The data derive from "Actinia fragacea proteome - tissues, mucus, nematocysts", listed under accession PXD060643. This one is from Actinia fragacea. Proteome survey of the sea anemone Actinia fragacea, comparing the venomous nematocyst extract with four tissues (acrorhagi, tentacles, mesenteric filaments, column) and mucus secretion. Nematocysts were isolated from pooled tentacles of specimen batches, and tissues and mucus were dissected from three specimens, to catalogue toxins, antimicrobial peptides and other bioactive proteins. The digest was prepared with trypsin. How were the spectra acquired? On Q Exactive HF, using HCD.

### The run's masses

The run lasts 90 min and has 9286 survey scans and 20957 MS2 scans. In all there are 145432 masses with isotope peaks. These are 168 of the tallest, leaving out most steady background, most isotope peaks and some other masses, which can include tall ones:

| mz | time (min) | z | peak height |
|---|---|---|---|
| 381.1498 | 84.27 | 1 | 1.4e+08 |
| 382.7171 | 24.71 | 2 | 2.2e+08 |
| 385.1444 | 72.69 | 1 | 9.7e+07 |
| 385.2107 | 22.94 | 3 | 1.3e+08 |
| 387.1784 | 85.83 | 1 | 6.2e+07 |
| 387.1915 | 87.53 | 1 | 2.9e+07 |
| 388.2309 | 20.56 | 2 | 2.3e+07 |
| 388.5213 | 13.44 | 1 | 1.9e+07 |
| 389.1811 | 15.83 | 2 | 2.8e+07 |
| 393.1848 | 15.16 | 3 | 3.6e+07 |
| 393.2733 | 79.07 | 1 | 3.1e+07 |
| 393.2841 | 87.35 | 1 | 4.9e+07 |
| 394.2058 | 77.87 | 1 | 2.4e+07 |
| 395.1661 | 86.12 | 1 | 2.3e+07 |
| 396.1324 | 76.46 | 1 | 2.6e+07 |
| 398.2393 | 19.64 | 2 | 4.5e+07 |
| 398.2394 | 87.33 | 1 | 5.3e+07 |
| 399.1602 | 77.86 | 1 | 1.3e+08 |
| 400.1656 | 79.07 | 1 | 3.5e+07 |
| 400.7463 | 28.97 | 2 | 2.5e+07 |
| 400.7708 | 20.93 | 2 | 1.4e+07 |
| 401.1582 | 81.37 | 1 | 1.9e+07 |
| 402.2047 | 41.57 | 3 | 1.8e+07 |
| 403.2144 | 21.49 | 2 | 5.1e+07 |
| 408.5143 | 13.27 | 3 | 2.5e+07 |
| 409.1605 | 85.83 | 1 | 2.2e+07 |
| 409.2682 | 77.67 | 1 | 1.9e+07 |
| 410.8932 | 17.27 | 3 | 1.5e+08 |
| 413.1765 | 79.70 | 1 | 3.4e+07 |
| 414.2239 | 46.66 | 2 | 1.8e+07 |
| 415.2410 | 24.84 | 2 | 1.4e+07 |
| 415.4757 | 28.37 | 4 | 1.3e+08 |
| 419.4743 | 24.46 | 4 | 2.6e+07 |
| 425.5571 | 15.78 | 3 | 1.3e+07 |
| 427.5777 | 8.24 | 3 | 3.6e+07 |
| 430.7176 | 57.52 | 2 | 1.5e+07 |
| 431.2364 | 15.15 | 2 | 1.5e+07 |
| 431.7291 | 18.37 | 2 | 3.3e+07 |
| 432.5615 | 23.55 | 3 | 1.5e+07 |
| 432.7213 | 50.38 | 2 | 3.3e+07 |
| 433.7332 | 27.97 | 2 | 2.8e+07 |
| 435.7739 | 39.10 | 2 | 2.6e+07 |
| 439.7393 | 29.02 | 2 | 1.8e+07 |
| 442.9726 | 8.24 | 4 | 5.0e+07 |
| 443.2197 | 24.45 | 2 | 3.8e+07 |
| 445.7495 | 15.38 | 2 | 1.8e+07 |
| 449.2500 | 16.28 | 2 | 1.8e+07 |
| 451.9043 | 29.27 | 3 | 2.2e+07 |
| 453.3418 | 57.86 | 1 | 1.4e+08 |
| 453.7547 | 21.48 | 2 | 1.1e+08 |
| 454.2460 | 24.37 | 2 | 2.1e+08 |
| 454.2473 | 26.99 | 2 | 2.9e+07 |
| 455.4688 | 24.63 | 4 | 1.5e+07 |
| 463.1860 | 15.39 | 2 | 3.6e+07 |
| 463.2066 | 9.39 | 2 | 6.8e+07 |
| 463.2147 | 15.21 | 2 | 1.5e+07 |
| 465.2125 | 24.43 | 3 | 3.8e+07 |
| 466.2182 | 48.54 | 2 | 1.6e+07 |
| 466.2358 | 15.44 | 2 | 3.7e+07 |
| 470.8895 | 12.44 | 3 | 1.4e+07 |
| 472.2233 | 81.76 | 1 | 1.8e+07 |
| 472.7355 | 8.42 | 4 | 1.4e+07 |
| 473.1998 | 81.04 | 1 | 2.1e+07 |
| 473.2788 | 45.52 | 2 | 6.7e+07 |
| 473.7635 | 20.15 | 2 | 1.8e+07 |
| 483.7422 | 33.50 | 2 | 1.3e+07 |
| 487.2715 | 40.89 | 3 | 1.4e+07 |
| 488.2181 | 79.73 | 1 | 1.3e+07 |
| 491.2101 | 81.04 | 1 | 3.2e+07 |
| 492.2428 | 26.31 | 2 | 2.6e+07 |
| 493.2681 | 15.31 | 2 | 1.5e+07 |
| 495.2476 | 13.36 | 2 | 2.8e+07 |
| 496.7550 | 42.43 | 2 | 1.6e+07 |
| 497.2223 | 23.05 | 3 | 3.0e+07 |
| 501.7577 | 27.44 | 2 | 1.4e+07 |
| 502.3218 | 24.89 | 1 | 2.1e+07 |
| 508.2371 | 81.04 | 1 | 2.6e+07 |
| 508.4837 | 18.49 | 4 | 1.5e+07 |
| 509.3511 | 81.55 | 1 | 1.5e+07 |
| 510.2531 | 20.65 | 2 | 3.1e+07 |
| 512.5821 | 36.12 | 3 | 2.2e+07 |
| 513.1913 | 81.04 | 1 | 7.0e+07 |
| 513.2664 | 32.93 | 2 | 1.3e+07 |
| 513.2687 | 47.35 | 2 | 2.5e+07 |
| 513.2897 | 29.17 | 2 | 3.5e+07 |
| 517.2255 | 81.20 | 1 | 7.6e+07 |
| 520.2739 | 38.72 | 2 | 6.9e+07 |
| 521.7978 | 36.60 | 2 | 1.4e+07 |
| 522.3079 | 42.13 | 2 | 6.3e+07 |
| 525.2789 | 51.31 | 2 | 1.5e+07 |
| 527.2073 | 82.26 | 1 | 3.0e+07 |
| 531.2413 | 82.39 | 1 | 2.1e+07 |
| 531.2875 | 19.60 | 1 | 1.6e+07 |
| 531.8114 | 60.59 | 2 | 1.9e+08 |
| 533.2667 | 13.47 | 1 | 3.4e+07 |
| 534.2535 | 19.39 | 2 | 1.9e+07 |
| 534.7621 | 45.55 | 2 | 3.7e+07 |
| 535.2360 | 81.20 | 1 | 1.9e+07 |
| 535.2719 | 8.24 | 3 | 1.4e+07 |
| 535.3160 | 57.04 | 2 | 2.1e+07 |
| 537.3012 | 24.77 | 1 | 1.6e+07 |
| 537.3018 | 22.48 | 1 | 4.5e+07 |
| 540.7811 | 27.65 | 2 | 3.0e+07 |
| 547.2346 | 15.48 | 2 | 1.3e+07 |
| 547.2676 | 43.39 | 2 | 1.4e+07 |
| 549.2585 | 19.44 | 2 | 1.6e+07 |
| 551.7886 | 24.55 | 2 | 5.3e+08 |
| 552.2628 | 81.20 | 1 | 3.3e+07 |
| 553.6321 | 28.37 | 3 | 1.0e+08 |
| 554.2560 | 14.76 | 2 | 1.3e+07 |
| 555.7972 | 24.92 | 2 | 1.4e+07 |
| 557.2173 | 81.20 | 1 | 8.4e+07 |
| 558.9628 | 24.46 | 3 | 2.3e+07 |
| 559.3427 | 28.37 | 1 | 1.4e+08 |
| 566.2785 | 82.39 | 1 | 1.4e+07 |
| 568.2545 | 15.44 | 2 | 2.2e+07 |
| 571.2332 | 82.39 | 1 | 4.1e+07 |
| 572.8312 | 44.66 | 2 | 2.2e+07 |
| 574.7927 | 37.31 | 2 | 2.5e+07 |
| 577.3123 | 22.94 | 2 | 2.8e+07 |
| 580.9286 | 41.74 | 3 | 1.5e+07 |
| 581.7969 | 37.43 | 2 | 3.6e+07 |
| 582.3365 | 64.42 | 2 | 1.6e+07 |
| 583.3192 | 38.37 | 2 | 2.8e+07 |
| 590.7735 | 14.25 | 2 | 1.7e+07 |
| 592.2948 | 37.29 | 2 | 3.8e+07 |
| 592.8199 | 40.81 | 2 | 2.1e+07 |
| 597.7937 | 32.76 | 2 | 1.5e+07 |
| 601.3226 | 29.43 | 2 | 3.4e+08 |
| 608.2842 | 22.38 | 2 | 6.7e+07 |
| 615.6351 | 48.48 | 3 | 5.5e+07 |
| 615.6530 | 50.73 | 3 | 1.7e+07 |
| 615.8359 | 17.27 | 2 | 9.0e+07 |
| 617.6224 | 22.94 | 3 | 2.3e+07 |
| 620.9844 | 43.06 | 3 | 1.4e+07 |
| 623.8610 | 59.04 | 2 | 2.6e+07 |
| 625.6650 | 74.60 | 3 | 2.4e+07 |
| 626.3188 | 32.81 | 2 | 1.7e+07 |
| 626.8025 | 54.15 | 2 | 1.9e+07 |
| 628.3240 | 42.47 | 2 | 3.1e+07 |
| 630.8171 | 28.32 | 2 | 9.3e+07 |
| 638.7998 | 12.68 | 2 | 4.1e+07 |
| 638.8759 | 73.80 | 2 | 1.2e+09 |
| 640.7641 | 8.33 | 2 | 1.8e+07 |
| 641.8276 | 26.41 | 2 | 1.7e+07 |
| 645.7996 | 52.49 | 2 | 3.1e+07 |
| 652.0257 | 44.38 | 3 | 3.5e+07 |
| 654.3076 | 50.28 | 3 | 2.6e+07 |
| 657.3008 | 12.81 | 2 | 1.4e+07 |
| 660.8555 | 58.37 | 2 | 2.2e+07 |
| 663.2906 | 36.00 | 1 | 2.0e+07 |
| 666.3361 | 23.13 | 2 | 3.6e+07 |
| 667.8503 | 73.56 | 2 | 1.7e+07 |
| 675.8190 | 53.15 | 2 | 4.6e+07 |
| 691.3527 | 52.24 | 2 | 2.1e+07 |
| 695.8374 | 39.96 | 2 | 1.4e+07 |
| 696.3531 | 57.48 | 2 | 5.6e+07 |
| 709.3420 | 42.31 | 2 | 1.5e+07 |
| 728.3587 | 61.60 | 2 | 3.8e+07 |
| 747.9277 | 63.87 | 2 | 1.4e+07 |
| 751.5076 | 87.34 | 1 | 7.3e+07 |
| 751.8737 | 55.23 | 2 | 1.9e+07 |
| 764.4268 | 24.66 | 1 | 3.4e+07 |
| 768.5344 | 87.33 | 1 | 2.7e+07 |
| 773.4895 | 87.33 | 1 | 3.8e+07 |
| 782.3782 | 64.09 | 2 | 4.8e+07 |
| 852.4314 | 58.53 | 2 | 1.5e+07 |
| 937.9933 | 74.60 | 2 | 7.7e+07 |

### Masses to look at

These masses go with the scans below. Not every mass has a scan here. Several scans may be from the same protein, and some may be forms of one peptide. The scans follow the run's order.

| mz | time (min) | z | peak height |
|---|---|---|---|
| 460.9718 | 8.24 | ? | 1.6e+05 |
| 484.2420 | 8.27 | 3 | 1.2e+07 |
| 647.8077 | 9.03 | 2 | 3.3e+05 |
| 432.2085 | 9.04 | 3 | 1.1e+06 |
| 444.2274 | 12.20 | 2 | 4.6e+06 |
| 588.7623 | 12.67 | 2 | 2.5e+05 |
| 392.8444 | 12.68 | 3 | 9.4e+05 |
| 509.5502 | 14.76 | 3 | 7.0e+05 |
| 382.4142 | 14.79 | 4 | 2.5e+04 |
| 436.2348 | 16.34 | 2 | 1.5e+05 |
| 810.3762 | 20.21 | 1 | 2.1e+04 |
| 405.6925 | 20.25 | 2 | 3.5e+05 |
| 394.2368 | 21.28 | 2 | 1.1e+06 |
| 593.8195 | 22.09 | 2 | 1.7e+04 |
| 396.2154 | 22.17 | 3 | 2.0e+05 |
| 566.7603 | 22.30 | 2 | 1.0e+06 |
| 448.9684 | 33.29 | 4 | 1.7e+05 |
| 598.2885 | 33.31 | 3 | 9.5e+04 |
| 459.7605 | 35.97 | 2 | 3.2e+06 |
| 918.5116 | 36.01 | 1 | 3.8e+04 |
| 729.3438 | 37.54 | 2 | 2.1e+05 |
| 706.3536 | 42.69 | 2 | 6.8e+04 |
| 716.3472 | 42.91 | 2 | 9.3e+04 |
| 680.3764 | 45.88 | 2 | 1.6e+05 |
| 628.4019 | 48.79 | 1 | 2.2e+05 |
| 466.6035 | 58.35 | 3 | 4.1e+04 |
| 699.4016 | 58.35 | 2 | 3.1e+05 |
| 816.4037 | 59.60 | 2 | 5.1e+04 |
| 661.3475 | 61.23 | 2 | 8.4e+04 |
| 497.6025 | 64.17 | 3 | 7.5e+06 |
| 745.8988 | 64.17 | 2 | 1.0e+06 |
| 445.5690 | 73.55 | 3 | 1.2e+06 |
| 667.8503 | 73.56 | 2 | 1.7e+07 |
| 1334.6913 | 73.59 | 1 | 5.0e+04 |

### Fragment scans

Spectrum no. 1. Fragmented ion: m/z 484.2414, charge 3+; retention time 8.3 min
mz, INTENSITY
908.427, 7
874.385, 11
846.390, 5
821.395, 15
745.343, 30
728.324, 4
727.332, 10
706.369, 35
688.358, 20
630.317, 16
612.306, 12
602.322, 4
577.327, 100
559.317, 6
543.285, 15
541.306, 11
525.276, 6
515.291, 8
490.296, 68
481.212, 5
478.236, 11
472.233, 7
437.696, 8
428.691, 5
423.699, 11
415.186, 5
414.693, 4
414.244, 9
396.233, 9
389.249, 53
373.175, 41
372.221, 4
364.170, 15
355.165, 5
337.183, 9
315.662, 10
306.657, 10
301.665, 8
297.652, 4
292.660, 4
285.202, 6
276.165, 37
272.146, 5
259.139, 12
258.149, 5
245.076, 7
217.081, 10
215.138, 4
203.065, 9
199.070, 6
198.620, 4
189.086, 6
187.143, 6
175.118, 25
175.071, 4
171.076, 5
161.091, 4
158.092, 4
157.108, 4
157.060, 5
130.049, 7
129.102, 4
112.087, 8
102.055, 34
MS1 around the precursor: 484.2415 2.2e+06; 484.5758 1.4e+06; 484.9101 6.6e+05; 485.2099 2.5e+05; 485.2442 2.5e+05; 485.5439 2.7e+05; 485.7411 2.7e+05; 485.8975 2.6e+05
Identified fragments: {"immonium E": 102.055, "immonium R-NH3": 112.087, "y1-H2O": 157.108, "y1-NH3": 158.092, "ST-CO internal": 161.091, "ST-H2O internal": 171.076, "SD-CO internal": 175.071, "y1": 175.118, "TL-CO internal": 187.143, "ST internal": 189.086, "b3-H2O 2+": 198.620, "ES-H2O internal": 199.070, "SD internal": 203.065, "TL internal": 215.138, "ES internal": 217.081, "DE internal": 245.076, "y2-NH3": 259.139, "b4 2+": 272.146, "y2": 276.165, "b2": 285.202, "b5-H2O 2+": 306.657, "b5 2+": 315.662, "b6-H2O 2+": 364.170, "y3-NH3": 372.221, "b6 2+": 373.175, "y3": 389.249, "b3-H2O": 396.233, "b3": 414.244, "b7-H2O 2+": 428.691, "b7 2+": 437.696, "precursor-H2O 3+": 478.236, "b8 2+": 481.212, "y4": 490.296, "a4": 515.291, "b4-H2O": 525.276, "b4": 543.285, "y5-H2O": 559.317, "y5": 577.327, "a5": 602.322, "b5-H2O": 612.306, "b5": 630.317, "y6-H2O": 688.358, "y6": 706.369, "b6-H2O": 727.332, "b6-NH3": 728.324, "b6": 745.343, "y7": 821.395, "a7": 846.390, "b7": 874.385, "y8": 908.427}
First choice: RKEESDESTLTR - secure
Source protein: RNA-binding protein 25-like isoform X1 (LOC116309075, A0A6P8J6Q8, Actinia tenebrosa)

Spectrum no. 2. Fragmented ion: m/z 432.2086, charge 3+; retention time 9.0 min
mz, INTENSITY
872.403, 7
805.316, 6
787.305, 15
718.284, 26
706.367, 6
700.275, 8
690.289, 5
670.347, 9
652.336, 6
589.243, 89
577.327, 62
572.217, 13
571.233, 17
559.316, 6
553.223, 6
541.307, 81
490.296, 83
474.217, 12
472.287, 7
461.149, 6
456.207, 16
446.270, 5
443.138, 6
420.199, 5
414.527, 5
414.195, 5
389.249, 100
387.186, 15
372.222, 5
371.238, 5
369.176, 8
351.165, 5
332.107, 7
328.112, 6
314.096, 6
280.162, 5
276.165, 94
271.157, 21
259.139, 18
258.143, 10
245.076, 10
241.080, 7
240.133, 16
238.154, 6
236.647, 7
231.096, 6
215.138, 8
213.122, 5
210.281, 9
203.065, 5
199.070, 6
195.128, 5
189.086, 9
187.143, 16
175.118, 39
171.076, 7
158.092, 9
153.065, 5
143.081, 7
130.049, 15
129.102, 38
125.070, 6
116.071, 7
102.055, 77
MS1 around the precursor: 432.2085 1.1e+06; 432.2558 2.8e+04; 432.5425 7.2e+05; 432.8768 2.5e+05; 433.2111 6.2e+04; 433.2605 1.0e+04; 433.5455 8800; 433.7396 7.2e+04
Compared with scan 1, the neutral mass is about 156.10 Da lighter. Shared peaks include that scan's y1, y2, y3, y4, y5 and y6. Moved by the same mass: that scan's b3 to 258.143 (b2 here), b4 to 387.186 (b3 here), b5 to 474.217 (b4 here), b6 to 589.243 (b5 here), b7 to 718.284 (b6 here).
Identified fragments: {"immonium E": 102.055, "y1-NH3": 158.092, "ST-H2O internal": 171.076, "y1": 175.118, "TL-CO internal": 187.143, "ST internal": 189.086, "y3 2+": 195.128, "SD internal": 203.065, "TL internal": 215.138, "y4-H2O 2+": 236.647, "b2-H2O": 240.133, "DE internal": 245.076, "b2": 258.143, "y2-NH3": 259.139, "y2": 276.165, "y5-H2O 2+": 280.162, "ESD-H2O internal": 314.096, "ESD internal": 332.107, "b3-H2O": 369.176, "y3-H2O": 371.238, "y3-NH3": 372.222, "b3": 387.186, "y3": 389.249, "b4-H2O": 456.207, "EESD internal": 461.149, "y4-H2O": 472.287, "b4": 474.217, "y4": 490.296, "y5-H2O": 559.316, "b5-H2O": 571.233, "b5-NH3": 572.217, "y5": 577.327, "b5": 589.243, "a6": 690.289, "b6-H2O": 700.275, "y6": 706.367, "b6": 718.284, "b7-H2O": 787.305, "b7": 805.316}
First choice: KEESDESTLTR - secure
Source protein: RNA-binding protein 25-like isoform X1 (LOC116309075, A0A6P8J6Q8, Actinia tenebrosa)

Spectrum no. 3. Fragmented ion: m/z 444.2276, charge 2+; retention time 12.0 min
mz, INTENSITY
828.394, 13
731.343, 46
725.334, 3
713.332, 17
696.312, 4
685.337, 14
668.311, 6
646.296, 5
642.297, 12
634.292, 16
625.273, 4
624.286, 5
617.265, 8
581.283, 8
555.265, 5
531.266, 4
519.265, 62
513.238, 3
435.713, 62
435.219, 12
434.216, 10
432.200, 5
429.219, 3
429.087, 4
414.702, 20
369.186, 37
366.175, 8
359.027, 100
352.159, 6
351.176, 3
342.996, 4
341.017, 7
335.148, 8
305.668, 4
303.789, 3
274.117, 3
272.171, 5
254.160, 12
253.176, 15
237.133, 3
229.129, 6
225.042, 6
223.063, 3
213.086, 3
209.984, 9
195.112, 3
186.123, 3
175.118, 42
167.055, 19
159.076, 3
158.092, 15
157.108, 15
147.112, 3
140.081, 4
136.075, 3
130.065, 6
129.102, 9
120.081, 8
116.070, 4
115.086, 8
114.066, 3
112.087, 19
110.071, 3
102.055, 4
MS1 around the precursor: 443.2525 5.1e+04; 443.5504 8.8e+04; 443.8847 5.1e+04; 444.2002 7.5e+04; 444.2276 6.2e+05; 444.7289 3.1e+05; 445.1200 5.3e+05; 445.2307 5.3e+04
Identified fragments: {"immonium R-NH3": 112.087, "y1-H2O": 157.108, "y1-NH3": 158.092, "SA internal": 159.076, "y1": 175.118, "PD internal": 213.086, "y2-NH3": 229.129, "b2-NH3": 237.133, "b2": 254.160, "WS internal": 274.117, "b3-H2O": 351.176, "b3-NH3": 352.159, "y6 2+": 366.175, "b3": 369.186, "precursor-H2O 2+": 435.219, "precursor-NH3 2+": 435.713, "y4": 519.265, "b4": 555.265, "y5-NH3": 617.265, "b5-H2O": 624.286, "b5-NH3": 625.273, "y5": 634.292, "b5": 642.297, "a6": 685.337, "b6-NH3": 696.312, "b6": 713.332, "y6": 731.343}
First choice: RPDWSAR - secure
Source protein: RNA-binding protein 25-like isoform X1 (LOC116309075, A0A6P8J6Q8, Actinia tenebrosa)

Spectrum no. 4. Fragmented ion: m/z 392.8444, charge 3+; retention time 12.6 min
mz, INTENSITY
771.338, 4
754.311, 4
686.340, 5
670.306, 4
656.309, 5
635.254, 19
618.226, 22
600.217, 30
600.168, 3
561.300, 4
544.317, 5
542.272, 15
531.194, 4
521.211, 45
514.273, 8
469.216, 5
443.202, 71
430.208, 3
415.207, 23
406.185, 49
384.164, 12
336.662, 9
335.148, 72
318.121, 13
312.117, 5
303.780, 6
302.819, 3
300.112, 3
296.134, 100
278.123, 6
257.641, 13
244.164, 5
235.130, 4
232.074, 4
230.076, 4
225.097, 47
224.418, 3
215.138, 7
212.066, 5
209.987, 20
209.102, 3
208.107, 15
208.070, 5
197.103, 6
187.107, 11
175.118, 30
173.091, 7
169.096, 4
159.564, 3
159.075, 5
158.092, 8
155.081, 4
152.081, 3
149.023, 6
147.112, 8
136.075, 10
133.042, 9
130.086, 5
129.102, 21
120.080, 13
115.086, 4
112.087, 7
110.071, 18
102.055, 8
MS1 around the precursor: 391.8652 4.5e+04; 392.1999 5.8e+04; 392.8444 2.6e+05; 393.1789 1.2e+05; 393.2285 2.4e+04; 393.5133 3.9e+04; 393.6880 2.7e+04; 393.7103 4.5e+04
Identified fragments: {"immonium H": 110.071, "immonium R-NH3": 112.087, "immonium F": 120.080, "immonium C(cam)": 133.042, "y1-NH3": 158.092, "y2-NH3 2+": 159.564, "y1": 175.118, "a2": 197.103, "HA internal": 209.102, "b2": 225.097, "ND internal": 230.076, "AC(cam) internal": 232.074, "b3-H2O": 278.123, "b3": 296.134, "y2-NH3": 318.121, "y2": 335.148, "y3": 406.185, "a4": 415.207, "b4": 443.202, "a5": 514.273, "y4": 521.211, "b5": 542.272, "y5-NH3": 618.226, "y5": 635.254, "b6": 656.309, "b7-NH3": 754.311, "b7": 771.338}
First choice: SHAFVNDAC(cam)R - secure
Source protein: Uncharacterized protein LOC116297682 (LOC116297682, A0A6P8HZL6, Actinia tenebrosa)

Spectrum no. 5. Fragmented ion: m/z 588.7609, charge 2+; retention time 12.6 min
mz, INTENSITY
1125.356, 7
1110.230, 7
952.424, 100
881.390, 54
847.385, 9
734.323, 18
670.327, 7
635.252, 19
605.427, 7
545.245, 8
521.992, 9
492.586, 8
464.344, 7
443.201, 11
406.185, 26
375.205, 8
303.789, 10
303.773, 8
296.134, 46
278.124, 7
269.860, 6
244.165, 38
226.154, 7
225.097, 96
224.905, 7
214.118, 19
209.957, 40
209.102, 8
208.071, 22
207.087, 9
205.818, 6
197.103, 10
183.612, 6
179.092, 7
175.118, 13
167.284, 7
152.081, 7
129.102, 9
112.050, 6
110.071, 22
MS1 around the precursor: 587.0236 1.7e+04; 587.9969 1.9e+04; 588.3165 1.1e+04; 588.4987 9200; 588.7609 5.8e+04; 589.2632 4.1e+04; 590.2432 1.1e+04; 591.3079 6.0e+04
Same neutral mass as scan 4, in a different charge state and at about the same time. Shared peaks include that scan's b2, b3, b4, y1, y3 and y5.
Identified fragments: {"immonium H": 110.071, "y1": 175.118, "a2": 197.103, "b2-H2O": 207.087, "HA internal": 209.102, "VN internal": 214.118, "b2": 225.097, "b3-H2O": 278.124, "b3": 296.134, "y3": 406.185, "b4": 443.201, "y9 2+": 545.245, "y5": 635.252, "y6": 734.323, "y7": 881.390, "y8": 952.424}
First choice: SHAFVNDAC(cam)R - secure
Source protein: Uncharacterized protein LOC116297682 (LOC116297682, A0A6P8HZL6, Actinia tenebrosa)

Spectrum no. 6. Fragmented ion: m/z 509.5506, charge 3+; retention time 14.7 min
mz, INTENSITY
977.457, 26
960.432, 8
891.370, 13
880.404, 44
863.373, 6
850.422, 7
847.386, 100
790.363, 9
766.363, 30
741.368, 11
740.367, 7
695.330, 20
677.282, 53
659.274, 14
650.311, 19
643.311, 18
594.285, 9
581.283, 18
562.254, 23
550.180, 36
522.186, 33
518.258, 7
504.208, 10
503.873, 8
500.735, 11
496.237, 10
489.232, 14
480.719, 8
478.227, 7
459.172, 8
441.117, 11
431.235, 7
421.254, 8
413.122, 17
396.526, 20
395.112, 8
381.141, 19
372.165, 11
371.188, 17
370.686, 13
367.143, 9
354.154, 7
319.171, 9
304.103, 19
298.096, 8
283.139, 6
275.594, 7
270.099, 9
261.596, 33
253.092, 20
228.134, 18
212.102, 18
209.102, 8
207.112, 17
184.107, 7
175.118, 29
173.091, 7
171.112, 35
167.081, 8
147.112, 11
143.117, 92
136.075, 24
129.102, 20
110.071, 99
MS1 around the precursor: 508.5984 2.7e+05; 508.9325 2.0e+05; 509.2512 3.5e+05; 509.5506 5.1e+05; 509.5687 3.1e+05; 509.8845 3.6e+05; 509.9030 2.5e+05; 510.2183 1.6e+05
Identified fragments: {"immonium H": 110.071, "y1": 175.118, "b2": 253.092, "b4 2+": 275.594, "PNA internal": 283.139, "b6 2+": 381.141, "b3-H2O": 395.112, "b3": 413.122, "y3": 421.254, "y8-NH3 2+": 480.719, "y8 2+": 489.232, "precursor-NH3 3+": 503.873, "precursor-NH3 3+ 13C": 504.208, "a4": 522.186, "b4": 550.180, "y4": 581.283, "y5": 695.330, "y6": 766.363, "y7-NH3": 863.373, "y7": 880.404, "y8-NH3": 960.432, "y8": 977.457}
First choice: HDC(cam)HPNANC(cam)FVR - secure
Source protein: Uncharacterized protein LOC116306668 (LOC116306668, A0A6P8IYL8, Actinia tenebrosa)

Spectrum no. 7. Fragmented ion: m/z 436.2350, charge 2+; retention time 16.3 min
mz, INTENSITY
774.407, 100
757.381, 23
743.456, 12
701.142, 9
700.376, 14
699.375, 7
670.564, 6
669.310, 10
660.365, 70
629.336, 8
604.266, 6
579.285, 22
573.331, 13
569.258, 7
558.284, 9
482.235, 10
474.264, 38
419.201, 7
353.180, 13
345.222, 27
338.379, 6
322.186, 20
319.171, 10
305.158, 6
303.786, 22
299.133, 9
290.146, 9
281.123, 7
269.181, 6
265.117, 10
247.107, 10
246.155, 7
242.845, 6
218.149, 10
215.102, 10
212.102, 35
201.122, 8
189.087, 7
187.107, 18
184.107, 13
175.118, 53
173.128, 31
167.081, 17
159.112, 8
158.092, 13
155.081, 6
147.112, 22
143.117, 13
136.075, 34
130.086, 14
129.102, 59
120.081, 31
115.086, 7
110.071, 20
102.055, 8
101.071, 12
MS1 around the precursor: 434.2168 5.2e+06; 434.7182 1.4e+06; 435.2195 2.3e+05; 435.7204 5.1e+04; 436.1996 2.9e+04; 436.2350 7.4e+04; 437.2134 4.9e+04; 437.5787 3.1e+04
Identified fragments: {"immonium E": 102.055, "y1-NH3": 158.092, "SV-CO internal": 159.112, "y1": 175.118, "a2": 184.107, "SV internal": 187.107, "b2": 212.102, "b3-H2O": 281.123, "b3": 299.133, "y3": 345.222, "y4": 474.264, "y5": 573.331, "y6": 660.365, "y7-NH3": 757.381, "y7": 774.407}
First choice: PNSVEGLR - secure
Source protein: Ubiquitin carboxyl-terminal hydrolase (LOC116305570, A0A6P8IWA9, Actinia tenebrosa)

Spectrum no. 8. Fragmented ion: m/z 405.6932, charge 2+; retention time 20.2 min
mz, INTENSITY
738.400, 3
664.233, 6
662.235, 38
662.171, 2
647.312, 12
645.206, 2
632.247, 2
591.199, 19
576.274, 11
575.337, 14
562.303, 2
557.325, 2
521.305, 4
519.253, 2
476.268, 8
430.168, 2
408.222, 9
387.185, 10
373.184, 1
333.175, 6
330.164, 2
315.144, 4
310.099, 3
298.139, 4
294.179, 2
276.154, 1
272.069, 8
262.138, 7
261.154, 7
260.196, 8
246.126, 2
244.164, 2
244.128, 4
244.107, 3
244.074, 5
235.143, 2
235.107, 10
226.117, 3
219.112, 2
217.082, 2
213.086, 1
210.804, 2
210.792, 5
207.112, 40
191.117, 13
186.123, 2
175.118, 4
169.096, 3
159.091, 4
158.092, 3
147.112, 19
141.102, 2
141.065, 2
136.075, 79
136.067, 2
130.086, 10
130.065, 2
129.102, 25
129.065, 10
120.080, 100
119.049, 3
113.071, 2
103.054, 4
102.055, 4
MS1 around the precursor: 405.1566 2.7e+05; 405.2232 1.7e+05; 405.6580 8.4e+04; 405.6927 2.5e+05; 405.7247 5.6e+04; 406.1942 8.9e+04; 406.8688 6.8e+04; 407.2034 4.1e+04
Identified fragments: {"y1-H2O": 129.102, "y1-NH3": 130.086, "immonium Y": 136.075, "y1": 147.112, "immonium W": 159.091, "a2": 207.112, "b2": 235.107, "y2-H2O": 244.128, "y2": 262.138, "AGW internal": 315.144, "y3": 333.175, "GWAD internal": 430.168, "y4": 519.253, "y5": 576.274, "y6": 647.312}
First choice: YAGWADK - secure
Source protein: Retinal dehydrogenase 1-like (LOC116289168, A0A6P8HH62, Actinia tenebrosa)

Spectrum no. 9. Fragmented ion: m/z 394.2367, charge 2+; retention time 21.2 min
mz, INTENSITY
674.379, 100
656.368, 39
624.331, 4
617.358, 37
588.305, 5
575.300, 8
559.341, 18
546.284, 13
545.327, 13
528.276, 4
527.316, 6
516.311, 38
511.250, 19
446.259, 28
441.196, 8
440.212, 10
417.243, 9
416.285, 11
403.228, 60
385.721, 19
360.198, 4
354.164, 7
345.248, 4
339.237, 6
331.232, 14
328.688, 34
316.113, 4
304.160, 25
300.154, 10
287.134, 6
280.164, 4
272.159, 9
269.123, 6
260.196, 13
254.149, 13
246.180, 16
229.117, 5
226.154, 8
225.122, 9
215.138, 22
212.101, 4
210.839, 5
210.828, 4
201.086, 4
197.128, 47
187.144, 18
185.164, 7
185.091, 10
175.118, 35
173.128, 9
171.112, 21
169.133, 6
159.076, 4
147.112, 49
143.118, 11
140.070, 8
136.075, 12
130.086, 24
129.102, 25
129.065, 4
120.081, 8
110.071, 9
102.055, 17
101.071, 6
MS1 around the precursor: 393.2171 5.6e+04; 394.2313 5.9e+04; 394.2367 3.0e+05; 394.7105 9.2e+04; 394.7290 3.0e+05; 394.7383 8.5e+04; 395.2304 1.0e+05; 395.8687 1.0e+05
Identified fragments: {"immonium E": 102.055, "a2": 143.118, "GT internal": 159.076, "b2": 171.112, "y1": 175.118, "TL-CO internal": 187.144, "TL-H2O internal": 197.128, "TL internal": 215.138, "VE internal": 229.117, "b3-H2O": 254.149, "b3": 272.159, "y2-NH3": 287.134, "y2": 304.160, "y6-H2O 2+": 328.688, "precursor-NH3 2+": 385.721, "y3": 403.228, "y4": 516.311, "y5": 617.358, "y6-H2O": 656.368, "y6": 674.379}
First choice: LGTLVER - secure
Source protein: Retinal dehydrogenase 1-like (LOC116289168, A0A6P8HH62, Actinia tenebrosa)

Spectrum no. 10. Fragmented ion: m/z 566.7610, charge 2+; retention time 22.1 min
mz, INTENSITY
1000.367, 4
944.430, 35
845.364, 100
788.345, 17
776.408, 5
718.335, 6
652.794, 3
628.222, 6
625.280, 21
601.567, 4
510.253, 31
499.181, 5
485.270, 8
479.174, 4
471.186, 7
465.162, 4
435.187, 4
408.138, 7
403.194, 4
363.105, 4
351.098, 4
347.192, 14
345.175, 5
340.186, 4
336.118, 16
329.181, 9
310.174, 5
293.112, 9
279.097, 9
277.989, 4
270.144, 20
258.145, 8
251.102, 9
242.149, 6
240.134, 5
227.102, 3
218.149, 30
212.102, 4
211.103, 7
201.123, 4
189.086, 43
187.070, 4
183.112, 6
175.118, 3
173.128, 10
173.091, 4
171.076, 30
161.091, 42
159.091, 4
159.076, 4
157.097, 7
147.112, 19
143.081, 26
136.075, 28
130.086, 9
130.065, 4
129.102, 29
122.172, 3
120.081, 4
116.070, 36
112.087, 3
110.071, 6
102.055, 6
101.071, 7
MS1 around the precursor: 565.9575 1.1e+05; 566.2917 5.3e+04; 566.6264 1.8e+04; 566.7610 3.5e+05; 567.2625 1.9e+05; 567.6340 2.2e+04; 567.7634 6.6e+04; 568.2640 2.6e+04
Identified fragments: {"immonium E": 102.055, "y1-H2O": 129.102, "y1-NH3": 130.086, "immonium Y": 136.075, "y1": 147.112, "VG internal": 157.097, "a2": 161.091, "b2-H2O": 171.076, "b2": 189.086, "y2-NH3": 201.123, "y2": 218.149, "TVG-H2O internal": 240.134, "YD-CO internal": 251.102, "TVG internal": 258.145, "b3-H2O": 270.144, "YD internal": 279.097, "YE internal": 293.112, "y3-H2O": 329.181, "GYD internal": 336.118, "b4": 345.175, "y3": 347.192, "DYE internal": 408.138, "VGYD internal": 435.187, "DYEA internal": 479.174, "GYDY internal": 499.181, "y4": 510.253, "y5": 625.280, "y6": 788.345, "y7": 845.364, "y8": 944.430}
First choice: STVGYDYEAK - secure
Source protein: Src substrate cortactin-like (LOC116293864, A0A6P8HNF6, Actinia tenebrosa)

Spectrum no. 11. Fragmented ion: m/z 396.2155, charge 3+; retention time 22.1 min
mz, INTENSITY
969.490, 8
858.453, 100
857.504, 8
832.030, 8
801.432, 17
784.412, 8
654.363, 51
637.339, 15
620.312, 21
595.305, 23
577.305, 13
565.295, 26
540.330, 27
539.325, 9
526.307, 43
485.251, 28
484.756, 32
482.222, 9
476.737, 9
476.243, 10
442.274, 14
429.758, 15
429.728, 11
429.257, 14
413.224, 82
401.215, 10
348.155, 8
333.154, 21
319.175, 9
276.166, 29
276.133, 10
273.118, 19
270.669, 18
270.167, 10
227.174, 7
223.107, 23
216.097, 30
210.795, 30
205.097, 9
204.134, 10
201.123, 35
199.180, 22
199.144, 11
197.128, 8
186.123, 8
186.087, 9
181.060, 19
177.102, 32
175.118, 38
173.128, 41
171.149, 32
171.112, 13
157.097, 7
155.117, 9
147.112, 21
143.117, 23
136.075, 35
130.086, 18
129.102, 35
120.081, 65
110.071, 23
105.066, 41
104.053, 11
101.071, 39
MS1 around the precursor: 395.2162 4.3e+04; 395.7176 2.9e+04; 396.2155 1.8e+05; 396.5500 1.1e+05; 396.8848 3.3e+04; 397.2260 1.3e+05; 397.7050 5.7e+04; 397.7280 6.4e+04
Identified fragments: {"immonium Q": 101.071, "immonium H": 110.071, "immonium F": 120.081, "a2": 173.128, "y1": 175.118, "GF-CO internal": 177.102, "QG internal": 186.087, "b2": 201.123, "GF internal": 205.097, "SQ internal": 216.097, "SQG internal": 273.118, "FQ internal": 276.133, "y2": 276.166, "y5-NH3 2+": 319.175, "QGF internal": 333.154, "y3": 413.224, "y7 2+": 429.728, "y8-H2O 2+": 484.756, "y8-NH3 2+": 485.251, "y4": 526.307, "y5-NH3": 637.339, "y5": 654.363, "y6-NH3": 784.412, "y6": 801.432, "y7": 858.453, "y8-NH3": 969.490}
First choice: LSQGFQIHTR - secure
Source protein: Proteasome subunit beta (LOC116289169, A0A6P8H9Q8, Actinia tenebrosa)

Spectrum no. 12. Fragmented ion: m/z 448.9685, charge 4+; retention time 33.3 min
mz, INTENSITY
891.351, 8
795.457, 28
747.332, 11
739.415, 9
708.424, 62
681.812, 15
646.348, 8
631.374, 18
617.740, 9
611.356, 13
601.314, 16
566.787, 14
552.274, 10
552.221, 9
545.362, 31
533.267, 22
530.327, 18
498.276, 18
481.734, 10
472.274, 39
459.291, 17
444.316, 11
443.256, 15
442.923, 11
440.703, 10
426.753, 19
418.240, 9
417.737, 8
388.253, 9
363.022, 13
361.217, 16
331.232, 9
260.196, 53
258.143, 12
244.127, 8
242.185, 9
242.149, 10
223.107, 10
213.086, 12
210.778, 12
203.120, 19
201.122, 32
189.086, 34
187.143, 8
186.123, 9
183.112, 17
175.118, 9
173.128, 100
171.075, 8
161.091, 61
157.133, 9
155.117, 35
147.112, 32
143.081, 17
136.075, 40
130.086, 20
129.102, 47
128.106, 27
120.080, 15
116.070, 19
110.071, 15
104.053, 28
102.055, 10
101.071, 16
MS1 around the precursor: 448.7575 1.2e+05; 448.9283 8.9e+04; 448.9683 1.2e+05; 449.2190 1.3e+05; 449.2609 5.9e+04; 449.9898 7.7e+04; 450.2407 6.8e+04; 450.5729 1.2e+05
Identified fragments: {"immonium M": 104.053, "immonium H": 110.071, "y1-H2O": 129.102, "y1-NH3": 130.086, "y1": 147.112, "a2": 173.128, "b2-H2O": 183.112, "b2": 201.122, "y2-H2O": 242.185, "y2": 260.196, "y4": 472.274, "y8 2+": 481.734, "y10 2+": 566.787, "y12 2+": 681.812, "y13 2+": 747.332}
First choice: VTVMDDGLDHTHPDLK - secure
Source protein: PC3-like endoprotease variant B (LOC116304938, A0A6P8ITN1, Actinia tenebrosa)

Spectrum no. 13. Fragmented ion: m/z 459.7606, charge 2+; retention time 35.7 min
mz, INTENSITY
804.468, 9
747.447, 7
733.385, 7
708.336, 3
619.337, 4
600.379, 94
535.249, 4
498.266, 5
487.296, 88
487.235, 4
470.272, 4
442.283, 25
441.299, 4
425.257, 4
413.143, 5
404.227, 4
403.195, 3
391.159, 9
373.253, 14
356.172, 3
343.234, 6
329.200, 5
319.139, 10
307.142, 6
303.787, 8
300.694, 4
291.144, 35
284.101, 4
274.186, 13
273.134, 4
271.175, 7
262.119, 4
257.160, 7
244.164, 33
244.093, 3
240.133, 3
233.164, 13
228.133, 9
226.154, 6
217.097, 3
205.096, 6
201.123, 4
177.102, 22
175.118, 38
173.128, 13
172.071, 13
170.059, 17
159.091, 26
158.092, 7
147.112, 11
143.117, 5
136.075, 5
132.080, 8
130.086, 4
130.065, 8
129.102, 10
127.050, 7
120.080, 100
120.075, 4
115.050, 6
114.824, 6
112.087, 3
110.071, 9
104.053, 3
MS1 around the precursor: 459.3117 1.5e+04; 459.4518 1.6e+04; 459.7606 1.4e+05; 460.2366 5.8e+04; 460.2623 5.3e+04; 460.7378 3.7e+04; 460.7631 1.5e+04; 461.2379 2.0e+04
Identified fragments: {"immonium R-NH3": 112.087, "b2": 115.050, "immonium F": 120.080, "y1-NH3": 158.092, "b3": 172.071, "y1": 175.118, "GF-CO internal": 177.102, "GF internal": 205.096, "IN internal": 228.133, "y2-NH3": 257.160, "GGF internal": 262.119, "y2": 274.186, "a4": 291.144, "y5 2+": 300.694, "b4": 319.139, "y3": 373.253, "y4-NH3": 470.272, "y4": 487.296, "y5": 600.379, "y6": 747.447, "y7": 804.468}
First choice: GGGFINVVR - secure
Source protein: RNA-binding protein 25-like isoform X1 (LOC116309075, A0A6P8J6Q8, Actinia tenebrosa)

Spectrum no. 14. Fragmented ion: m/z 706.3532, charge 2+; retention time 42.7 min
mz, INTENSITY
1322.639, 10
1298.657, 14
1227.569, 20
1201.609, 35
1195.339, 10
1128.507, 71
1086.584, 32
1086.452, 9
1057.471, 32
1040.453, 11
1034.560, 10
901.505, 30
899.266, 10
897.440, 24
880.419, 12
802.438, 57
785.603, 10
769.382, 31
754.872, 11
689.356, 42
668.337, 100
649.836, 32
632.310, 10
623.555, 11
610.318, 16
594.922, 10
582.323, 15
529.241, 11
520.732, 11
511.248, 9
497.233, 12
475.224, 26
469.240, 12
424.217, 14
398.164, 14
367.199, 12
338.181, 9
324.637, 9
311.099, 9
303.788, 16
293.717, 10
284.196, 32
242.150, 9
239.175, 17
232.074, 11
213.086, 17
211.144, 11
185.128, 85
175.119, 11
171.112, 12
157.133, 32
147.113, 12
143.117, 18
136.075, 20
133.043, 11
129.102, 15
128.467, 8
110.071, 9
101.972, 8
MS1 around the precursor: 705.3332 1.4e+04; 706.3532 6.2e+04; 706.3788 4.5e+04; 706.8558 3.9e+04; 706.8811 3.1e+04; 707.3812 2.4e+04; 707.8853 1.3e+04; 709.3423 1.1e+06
Identified fragments: {"y1-H2O": 129.102, "immonium C(cam)": 133.043, "immonium Y": 136.075, "AV-CO internal": 143.117, "y1": 147.113, "a2": 157.133, "AV internal": 171.112, "b2": 185.128, "AC(cam) internal": 232.074, "AVA internal": 242.150, "b3": 284.196, "y3": 367.199, "y4": 424.217, "y9-NH3 2+": 520.732, "y9 2+": 529.241, "y6": 668.337, "y7": 769.382, "y8-NH3": 880.419, "y8": 897.440, "y9-NH3": 1040.453, "y9": 1057.471, "y10": 1128.507, "y11": 1227.569}
First choice: LAVAC(cam)QTPFGGYK - secure
Source protein: Retinal dehydrogenase 1-like (LOC116289168, A0A6P8HH62, Actinia tenebrosa)

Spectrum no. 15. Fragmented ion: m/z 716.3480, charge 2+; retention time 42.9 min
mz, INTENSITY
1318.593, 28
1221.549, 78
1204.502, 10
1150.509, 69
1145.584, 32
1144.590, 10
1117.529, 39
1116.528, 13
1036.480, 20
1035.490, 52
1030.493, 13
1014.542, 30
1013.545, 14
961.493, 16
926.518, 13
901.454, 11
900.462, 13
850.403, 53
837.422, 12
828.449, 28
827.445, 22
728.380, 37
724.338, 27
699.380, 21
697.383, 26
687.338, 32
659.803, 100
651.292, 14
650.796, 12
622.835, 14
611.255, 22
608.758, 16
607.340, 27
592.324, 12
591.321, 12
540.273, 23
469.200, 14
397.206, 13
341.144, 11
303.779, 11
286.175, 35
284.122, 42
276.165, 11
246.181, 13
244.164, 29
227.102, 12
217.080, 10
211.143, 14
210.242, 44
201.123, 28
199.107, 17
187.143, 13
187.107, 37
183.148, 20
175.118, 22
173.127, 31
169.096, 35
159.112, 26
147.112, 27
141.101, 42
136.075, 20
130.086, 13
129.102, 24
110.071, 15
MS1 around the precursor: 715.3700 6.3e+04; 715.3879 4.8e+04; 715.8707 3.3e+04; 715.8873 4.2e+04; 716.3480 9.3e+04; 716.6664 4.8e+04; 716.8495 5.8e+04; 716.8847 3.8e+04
Identified fragments: {"immonium Y": 136.075, "y1": 175.118, "a2": 183.148, "b2": 211.143, "y2": 276.165, "PAD internal": 284.122, "PADG internal": 341.144, "b4": 397.206, "PADGQ internal": 469.200, "y4": 540.273, "y11-H2O 2+": 650.796, "y11-NH3 2+": 651.292, "y11 2+": 659.803, "y5": 687.338, "y6": 850.403, "y8": 1035.490, "y9": 1150.509, "y10": 1221.549, "y11": 1318.593}
First choice: IPADGQYFTYTR - secure
Source protein: Retinal dehydrogenase 1-like (LOC116289168, A0A6P8HH62, Actinia tenebrosa)

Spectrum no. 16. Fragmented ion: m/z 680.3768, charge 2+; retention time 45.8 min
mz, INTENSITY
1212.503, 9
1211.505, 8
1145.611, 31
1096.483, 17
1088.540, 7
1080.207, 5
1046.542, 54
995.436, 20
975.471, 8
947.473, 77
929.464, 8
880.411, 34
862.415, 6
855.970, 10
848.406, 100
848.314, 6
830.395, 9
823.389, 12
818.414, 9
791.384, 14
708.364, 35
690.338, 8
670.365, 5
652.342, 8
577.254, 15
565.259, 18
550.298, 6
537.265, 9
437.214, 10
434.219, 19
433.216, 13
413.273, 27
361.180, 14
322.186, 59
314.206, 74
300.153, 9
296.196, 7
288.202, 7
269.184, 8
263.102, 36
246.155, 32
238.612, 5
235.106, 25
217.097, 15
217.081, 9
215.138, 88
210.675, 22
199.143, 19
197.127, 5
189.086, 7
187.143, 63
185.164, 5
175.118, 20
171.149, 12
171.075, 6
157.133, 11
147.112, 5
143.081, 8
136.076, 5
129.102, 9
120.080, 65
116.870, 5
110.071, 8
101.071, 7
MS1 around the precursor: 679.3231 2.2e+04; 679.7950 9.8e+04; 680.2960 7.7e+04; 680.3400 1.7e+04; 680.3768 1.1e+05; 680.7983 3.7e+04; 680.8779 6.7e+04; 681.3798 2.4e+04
Identified fragments: {"VV-CO internal": 171.149, "y1": 175.118, "a2": 187.143, "TD-CO internal": 189.086, "b2-H2O": 197.127, "VV internal": 199.143, "b2": 215.138, "TD internal": 217.081, "y2": 246.155, "b3-H2O": 296.196, "b3": 314.206, "y3": 361.180, "b4": 413.273, "y5": 577.254, "y6": 690.338, "y7": 791.384, "y8-H2O": 830.395, "y8": 848.406, "y9-H2O": 929.464, "y9": 947.473, "y10": 1046.542, "y11": 1145.611}
First choice: TIVVVGTITDDAR - secure
Source protein: 60S ribosomal protein L18-like (LOC116304908, A0A6P8IWZ8, Actinia tenebrosa)

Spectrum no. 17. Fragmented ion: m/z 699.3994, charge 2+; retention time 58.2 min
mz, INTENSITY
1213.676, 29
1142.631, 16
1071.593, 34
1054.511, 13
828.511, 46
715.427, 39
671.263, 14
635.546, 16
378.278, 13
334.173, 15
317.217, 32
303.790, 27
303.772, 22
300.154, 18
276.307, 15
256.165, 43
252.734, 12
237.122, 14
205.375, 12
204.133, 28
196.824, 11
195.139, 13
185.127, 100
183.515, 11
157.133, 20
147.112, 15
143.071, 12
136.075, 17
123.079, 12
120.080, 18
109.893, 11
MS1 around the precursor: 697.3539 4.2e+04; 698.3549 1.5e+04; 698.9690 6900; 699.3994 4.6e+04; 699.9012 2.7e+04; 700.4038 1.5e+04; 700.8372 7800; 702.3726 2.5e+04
Identified fragments: {"y1": 147.112, "a2": 157.133, "b2": 185.127, "y2": 204.133, "b3": 256.165, "EIG internal": 300.154, "y3": 317.217, "y7": 715.427, "y8": 828.511, "y10": 1071.593, "y11": 1142.631, "y12": 1213.676}
First choice: IAAANEIGELVIGK - secure
Source protein: phosphoglucomutase (alpha-D-glucose-1,6-bisphosphate-dependent) (LOC116307973, A0A6P8J8R7, Actinia tenebrosa)

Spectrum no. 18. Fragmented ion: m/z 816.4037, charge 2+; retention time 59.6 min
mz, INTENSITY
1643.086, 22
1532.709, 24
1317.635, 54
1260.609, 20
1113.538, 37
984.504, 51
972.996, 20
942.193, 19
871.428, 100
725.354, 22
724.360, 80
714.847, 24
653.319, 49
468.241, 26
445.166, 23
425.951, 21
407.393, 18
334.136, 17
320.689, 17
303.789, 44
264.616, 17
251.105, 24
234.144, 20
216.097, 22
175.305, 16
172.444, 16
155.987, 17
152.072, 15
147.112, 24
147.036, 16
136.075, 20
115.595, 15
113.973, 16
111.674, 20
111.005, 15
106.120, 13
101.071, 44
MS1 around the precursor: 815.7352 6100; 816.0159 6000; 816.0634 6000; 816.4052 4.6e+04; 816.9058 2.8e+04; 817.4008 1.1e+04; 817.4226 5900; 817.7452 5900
Identified fragments: {"immonium Q": 101.071, "y1": 147.112, "SQ internal": 216.097, "y2": 234.144, "GFE internal": 334.136, "y4": 468.241, "y6": 653.319, "y13-NH3 2+": 714.847, "y7": 724.360, "y8": 871.428, "y9": 984.504, "y10": 1113.538, "y11": 1260.609, "y12": 1317.635, "y14": 1532.709}
First choice: VSQGFELFAGQSFSK - secure
Source protein: Aspartate aminotransferase (LOC116291719, A0A6P8HQA5, Actinia tenebrosa)

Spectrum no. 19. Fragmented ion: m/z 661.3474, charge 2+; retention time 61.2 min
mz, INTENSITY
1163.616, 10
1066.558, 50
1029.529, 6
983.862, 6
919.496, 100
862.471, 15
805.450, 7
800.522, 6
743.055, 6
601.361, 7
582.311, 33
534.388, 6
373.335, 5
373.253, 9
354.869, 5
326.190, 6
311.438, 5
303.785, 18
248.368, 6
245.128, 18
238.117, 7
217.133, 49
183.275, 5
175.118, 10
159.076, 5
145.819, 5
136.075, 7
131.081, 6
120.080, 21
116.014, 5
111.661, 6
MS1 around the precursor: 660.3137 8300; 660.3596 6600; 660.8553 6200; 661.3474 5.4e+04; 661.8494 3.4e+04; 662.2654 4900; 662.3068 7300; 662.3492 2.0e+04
Identified fragments: {"immonium F": 120.080, "a2": 131.081, "b2": 159.076, "y1": 175.118, "PF-CO internal": 217.133, "b3-H2O": 238.117, "PF internal": 245.128, "y3": 373.253, "y11 2+": 582.311, "y5": 601.361, "y7": 805.450, "y8": 862.471, "y9": 919.496, "y10": 1066.558, "y11": 1163.616}
First choice: ASPFGGGFIN(deam)VVR - secure
Source protein: RNA-binding protein 25-like isoform X1 (LOC116309075, A0A6P8J6Q8, Actinia tenebrosa)

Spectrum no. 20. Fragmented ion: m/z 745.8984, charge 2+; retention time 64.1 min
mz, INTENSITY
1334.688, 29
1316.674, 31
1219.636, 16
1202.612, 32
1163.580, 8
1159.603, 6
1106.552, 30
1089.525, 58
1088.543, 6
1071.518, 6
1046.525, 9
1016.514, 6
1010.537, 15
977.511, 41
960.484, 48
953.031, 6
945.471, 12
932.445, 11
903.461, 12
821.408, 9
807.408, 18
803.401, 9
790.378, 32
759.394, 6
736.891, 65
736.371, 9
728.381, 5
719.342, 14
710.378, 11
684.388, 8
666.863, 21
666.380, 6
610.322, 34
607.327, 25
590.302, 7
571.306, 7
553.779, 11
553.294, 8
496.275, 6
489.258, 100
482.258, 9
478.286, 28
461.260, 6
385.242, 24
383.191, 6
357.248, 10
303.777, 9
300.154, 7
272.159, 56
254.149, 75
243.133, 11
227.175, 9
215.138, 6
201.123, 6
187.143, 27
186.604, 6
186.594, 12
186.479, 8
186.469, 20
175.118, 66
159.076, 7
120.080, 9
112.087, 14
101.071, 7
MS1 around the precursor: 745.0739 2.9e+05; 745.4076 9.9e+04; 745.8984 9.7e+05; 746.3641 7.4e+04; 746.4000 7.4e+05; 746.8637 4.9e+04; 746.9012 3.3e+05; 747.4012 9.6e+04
Identified fragments: {"immonium R-NH3": 112.087, "immonium F": 120.080, "b2": 159.076, "y1": 175.118, "SI internal": 201.123, "LE-CO internal": 215.138, "IL internal": 227.175, "LE internal": 243.133, "b3-H2O": 254.149, "b3": 272.159, "LEG internal": 300.154, "a4": 357.248, "b4": 385.242, "y3-NH3": 461.260, "y3": 478.286, "y8 2+": 489.258, "b5-H2O": 496.275, "b6-H2O": 553.294, "y9 2+": 553.779, "b6": 571.306, "y4-NH3": 590.302, "y4": 607.327, "y10 2+": 610.322, "b7-H2O": 666.380, "y11 2+": 666.863, "b7": 684.388, "y12 2+": 710.378, "y5-NH3": 719.342, "y5": 736.371, "precursor-H2O 2+": 736.891, "y6-NH3": 790.378, "y6": 807.408, "y7-NH3": 903.461, "y8-NH3": 960.484, "y8": 977.511, "y9-H2O": 1088.543, "y9-NH3": 1089.525, "y9": 1106.552, "y10-NH3": 1202.612, "y10": 1219.636, "b12": 1316.674}
First choice: ASILEGLAEEFRR - secure
Source protein: RNA-binding protein 25-like isoform X1 (LOC116309075, A0A6P8J6Q8, Actinia tenebrosa)

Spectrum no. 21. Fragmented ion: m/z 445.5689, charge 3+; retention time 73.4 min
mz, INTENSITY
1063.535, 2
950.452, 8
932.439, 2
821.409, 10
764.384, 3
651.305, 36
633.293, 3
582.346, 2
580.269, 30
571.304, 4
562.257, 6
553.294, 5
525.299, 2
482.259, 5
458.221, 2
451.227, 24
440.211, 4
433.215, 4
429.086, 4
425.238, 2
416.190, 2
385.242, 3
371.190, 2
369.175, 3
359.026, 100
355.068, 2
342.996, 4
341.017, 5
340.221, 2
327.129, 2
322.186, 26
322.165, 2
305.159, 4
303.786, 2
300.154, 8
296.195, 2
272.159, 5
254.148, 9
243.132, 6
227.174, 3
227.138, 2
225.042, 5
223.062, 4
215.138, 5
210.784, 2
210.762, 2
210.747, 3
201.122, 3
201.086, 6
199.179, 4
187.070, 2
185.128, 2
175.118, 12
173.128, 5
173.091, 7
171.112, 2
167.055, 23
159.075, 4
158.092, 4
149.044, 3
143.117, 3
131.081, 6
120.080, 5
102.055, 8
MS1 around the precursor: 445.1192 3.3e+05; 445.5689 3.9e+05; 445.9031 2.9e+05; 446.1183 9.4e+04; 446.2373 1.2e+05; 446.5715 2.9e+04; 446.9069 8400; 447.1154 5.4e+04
Compared with scan 20, this peptide measures about 156.10 Da lighter. The peaks in common include scan 20's b2, b3, b4, b6 and y1. Moved by the same mass: that scan's y3 to 322.186 (y2 here), y4 to 451.227 (y3 here), y5 to 580.269 (y4 here), y6 to 651.305 (y5 here), y8 to 821.409 (y7 here).
Identified fragments: {"immonium E": 102.055, "immonium F": 120.080, "a2": 131.081, "GL-CO internal": 143.117, "y1-NH3": 158.092, "b2": 159.075, "GL internal": 171.112, "AE-CO internal": 173.091, "SI-CO internal": 173.128, "y1": 175.118, "LA internal": 185.128, "EG internal": 187.070, "IL-CO internal": 199.179, "AE internal": 201.086, "SI internal": 201.122, "LE-CO internal": 215.138, "IL internal": 227.174, "LE internal": 243.132, "b3-H2O": 254.148, "b3": 272.159, "LEG internal": 300.154, "y2-NH3": 305.159, "y2": 322.186, "EGLA internal": 371.190, "b4": 385.242, "y3-H2O": 433.215, "y3": 451.227, "b6-H2O": 553.294, "y4-H2O": 562.257, "b6": 571.304, "y4": 580.269, "y5-H2O": 633.293, "y5": 651.305, "y6": 764.384, "y7": 821.409, "y8-H2O": 932.439, "y8": 950.452, "y9": 1063.535}
First choice: ASILEGLAEEFR - secure
Source protein: RNA-binding protein 25-like isoform X1 (LOC116309075, A0A6P8J6Q8, Actinia tenebrosa)

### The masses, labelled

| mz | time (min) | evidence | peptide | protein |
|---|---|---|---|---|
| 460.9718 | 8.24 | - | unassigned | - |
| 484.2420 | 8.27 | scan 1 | RKEESDESTLTR | RNA-binding protein 25-like isoform X1 (A0A6P8J6Q8) |
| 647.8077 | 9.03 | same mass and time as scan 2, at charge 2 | KEESDESTLTR | RNA-binding protein 25-like isoform X1 (A0A6P8J6Q8) |
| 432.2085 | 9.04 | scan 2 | KEESDESTLTR | RNA-binding protein 25-like isoform X1 (A0A6P8J6Q8) |
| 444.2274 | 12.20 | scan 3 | RPDWSAR | RNA-binding protein 25-like isoform X1 (A0A6P8J6Q8) |
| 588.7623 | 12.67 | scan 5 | SHAFVNDAC(cam)R | Uncharacterized protein LOC116297682 (A0A6P8HZL6) |
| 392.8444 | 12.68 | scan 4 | SHAFVNDAC(cam)R | Uncharacterized protein LOC116297682 (A0A6P8HZL6) |
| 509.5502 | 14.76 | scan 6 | HDC(cam)HPNANC(cam)FVR | Uncharacterized protein LOC116306668 (A0A6P8IYL8) |
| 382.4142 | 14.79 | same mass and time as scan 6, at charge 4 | HDC(cam)HPNANC(cam)FVR | Uncharacterized protein LOC116306668 (A0A6P8IYL8) |
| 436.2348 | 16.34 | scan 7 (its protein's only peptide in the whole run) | PNSVEGLR | Ubiquitin carboxyl-terminal hydrolase (A0A6P8IWA9) (rests on one peptide) |
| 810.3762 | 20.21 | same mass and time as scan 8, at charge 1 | YAGWADK | Retinal dehydrogenase 1-like (A0A6P8HH62) |
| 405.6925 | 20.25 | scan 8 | YAGWADK | Retinal dehydrogenase 1-like (A0A6P8HH62) |
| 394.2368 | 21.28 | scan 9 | LGTLVER | Retinal dehydrogenase 1-like (A0A6P8HH62) |
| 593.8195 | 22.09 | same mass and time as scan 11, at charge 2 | LSQGFQIHTR | Proteasome subunit beta (A0A6P8H9Q8) |
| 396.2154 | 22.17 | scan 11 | LSQGFQIHTR | Proteasome subunit beta (A0A6P8H9Q8) |
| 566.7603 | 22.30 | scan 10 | STVGYDYEAK | Src substrate cortactin-like (A0A6P8HNF6) |
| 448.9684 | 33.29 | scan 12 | VTVMDDGLDHTHPDLK | PC3-like endoprotease variant B (A0A6P8ITN1) |
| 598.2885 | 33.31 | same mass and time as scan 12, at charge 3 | VTVMDDGLDHTHPDLK | PC3-like endoprotease variant B (A0A6P8ITN1) |
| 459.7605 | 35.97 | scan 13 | GGGFINVVR | RNA-binding protein 25-like isoform X1 (A0A6P8J6Q8) |
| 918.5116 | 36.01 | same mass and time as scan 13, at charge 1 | GGGFINVVR | RNA-binding protein 25-like isoform X1 (A0A6P8J6Q8) |
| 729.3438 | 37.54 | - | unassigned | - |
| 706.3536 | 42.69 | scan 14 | LAVAC(cam)QTPFGGYK | Retinal dehydrogenase 1-like (A0A6P8HH62) |
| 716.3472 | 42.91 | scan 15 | IPADGQYFTYTR | Retinal dehydrogenase 1-like (A0A6P8HH62) |
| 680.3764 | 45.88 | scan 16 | TIVVVGTITDDAR | 60S ribosomal protein L18-like (A0A6P8IWZ8) |
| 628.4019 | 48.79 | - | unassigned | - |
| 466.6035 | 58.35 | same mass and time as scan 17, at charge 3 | IAAANEIGELVIGK | phosphoglucomutase (alpha-D-glucose-1,6-bisphosphate-dependent) (A0A6P8J8R7) |
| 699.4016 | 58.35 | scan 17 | IAAANEIGELVIGK | phosphoglucomutase (alpha-D-glucose-1,6-bisphosphate-dependent) (A0A6P8J8R7) |
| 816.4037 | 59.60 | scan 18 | VSQGFELFAGQSFSK | Aspartate aminotransferase (A0A6P8HQA5) |
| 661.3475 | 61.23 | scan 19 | ASPFGGGFIN(deam)VVR | RNA-binding protein 25-like isoform X1 (A0A6P8J6Q8) |
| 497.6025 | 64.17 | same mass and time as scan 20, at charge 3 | ASILEGLAEEFRR | RNA-binding protein 25-like isoform X1 (A0A6P8J6Q8) |
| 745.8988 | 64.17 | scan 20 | ASILEGLAEEFRR | RNA-binding protein 25-like isoform X1 (A0A6P8J6Q8) |
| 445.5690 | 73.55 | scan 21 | ASILEGLAEEFR | RNA-binding protein 25-like isoform X1 (A0A6P8J6Q8) |
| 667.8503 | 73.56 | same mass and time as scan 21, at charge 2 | ASILEGLAEEFR | RNA-binding protein 25-like isoform X1 (A0A6P8J6Q8) |
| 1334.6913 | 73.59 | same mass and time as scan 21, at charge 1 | ASILEGLAEEFR | RNA-binding protein 25-like isoform X1 (A0A6P8J6Q8) |

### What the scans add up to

- Scans 1, 2, 3, 13, 19, 20 and 21: 7 peptides of RNA-binding protein 25-like isoform X1 (LOC116309075, A0A6P8J6Q8, Actinia tenebrosa). These scans cover residues 68-79, 201-213, 311-323 and 403-409 of its 441 residues.
- Scans 8, 9, 14 and 15: 4 peptides of Retinal dehydrogenase 1-like (LOC116289168, A0A6P8HH62, Actinia tenebrosa). These scans cover residues 80-86, 120-126, 132-143 and 445-457 of its 488 residues.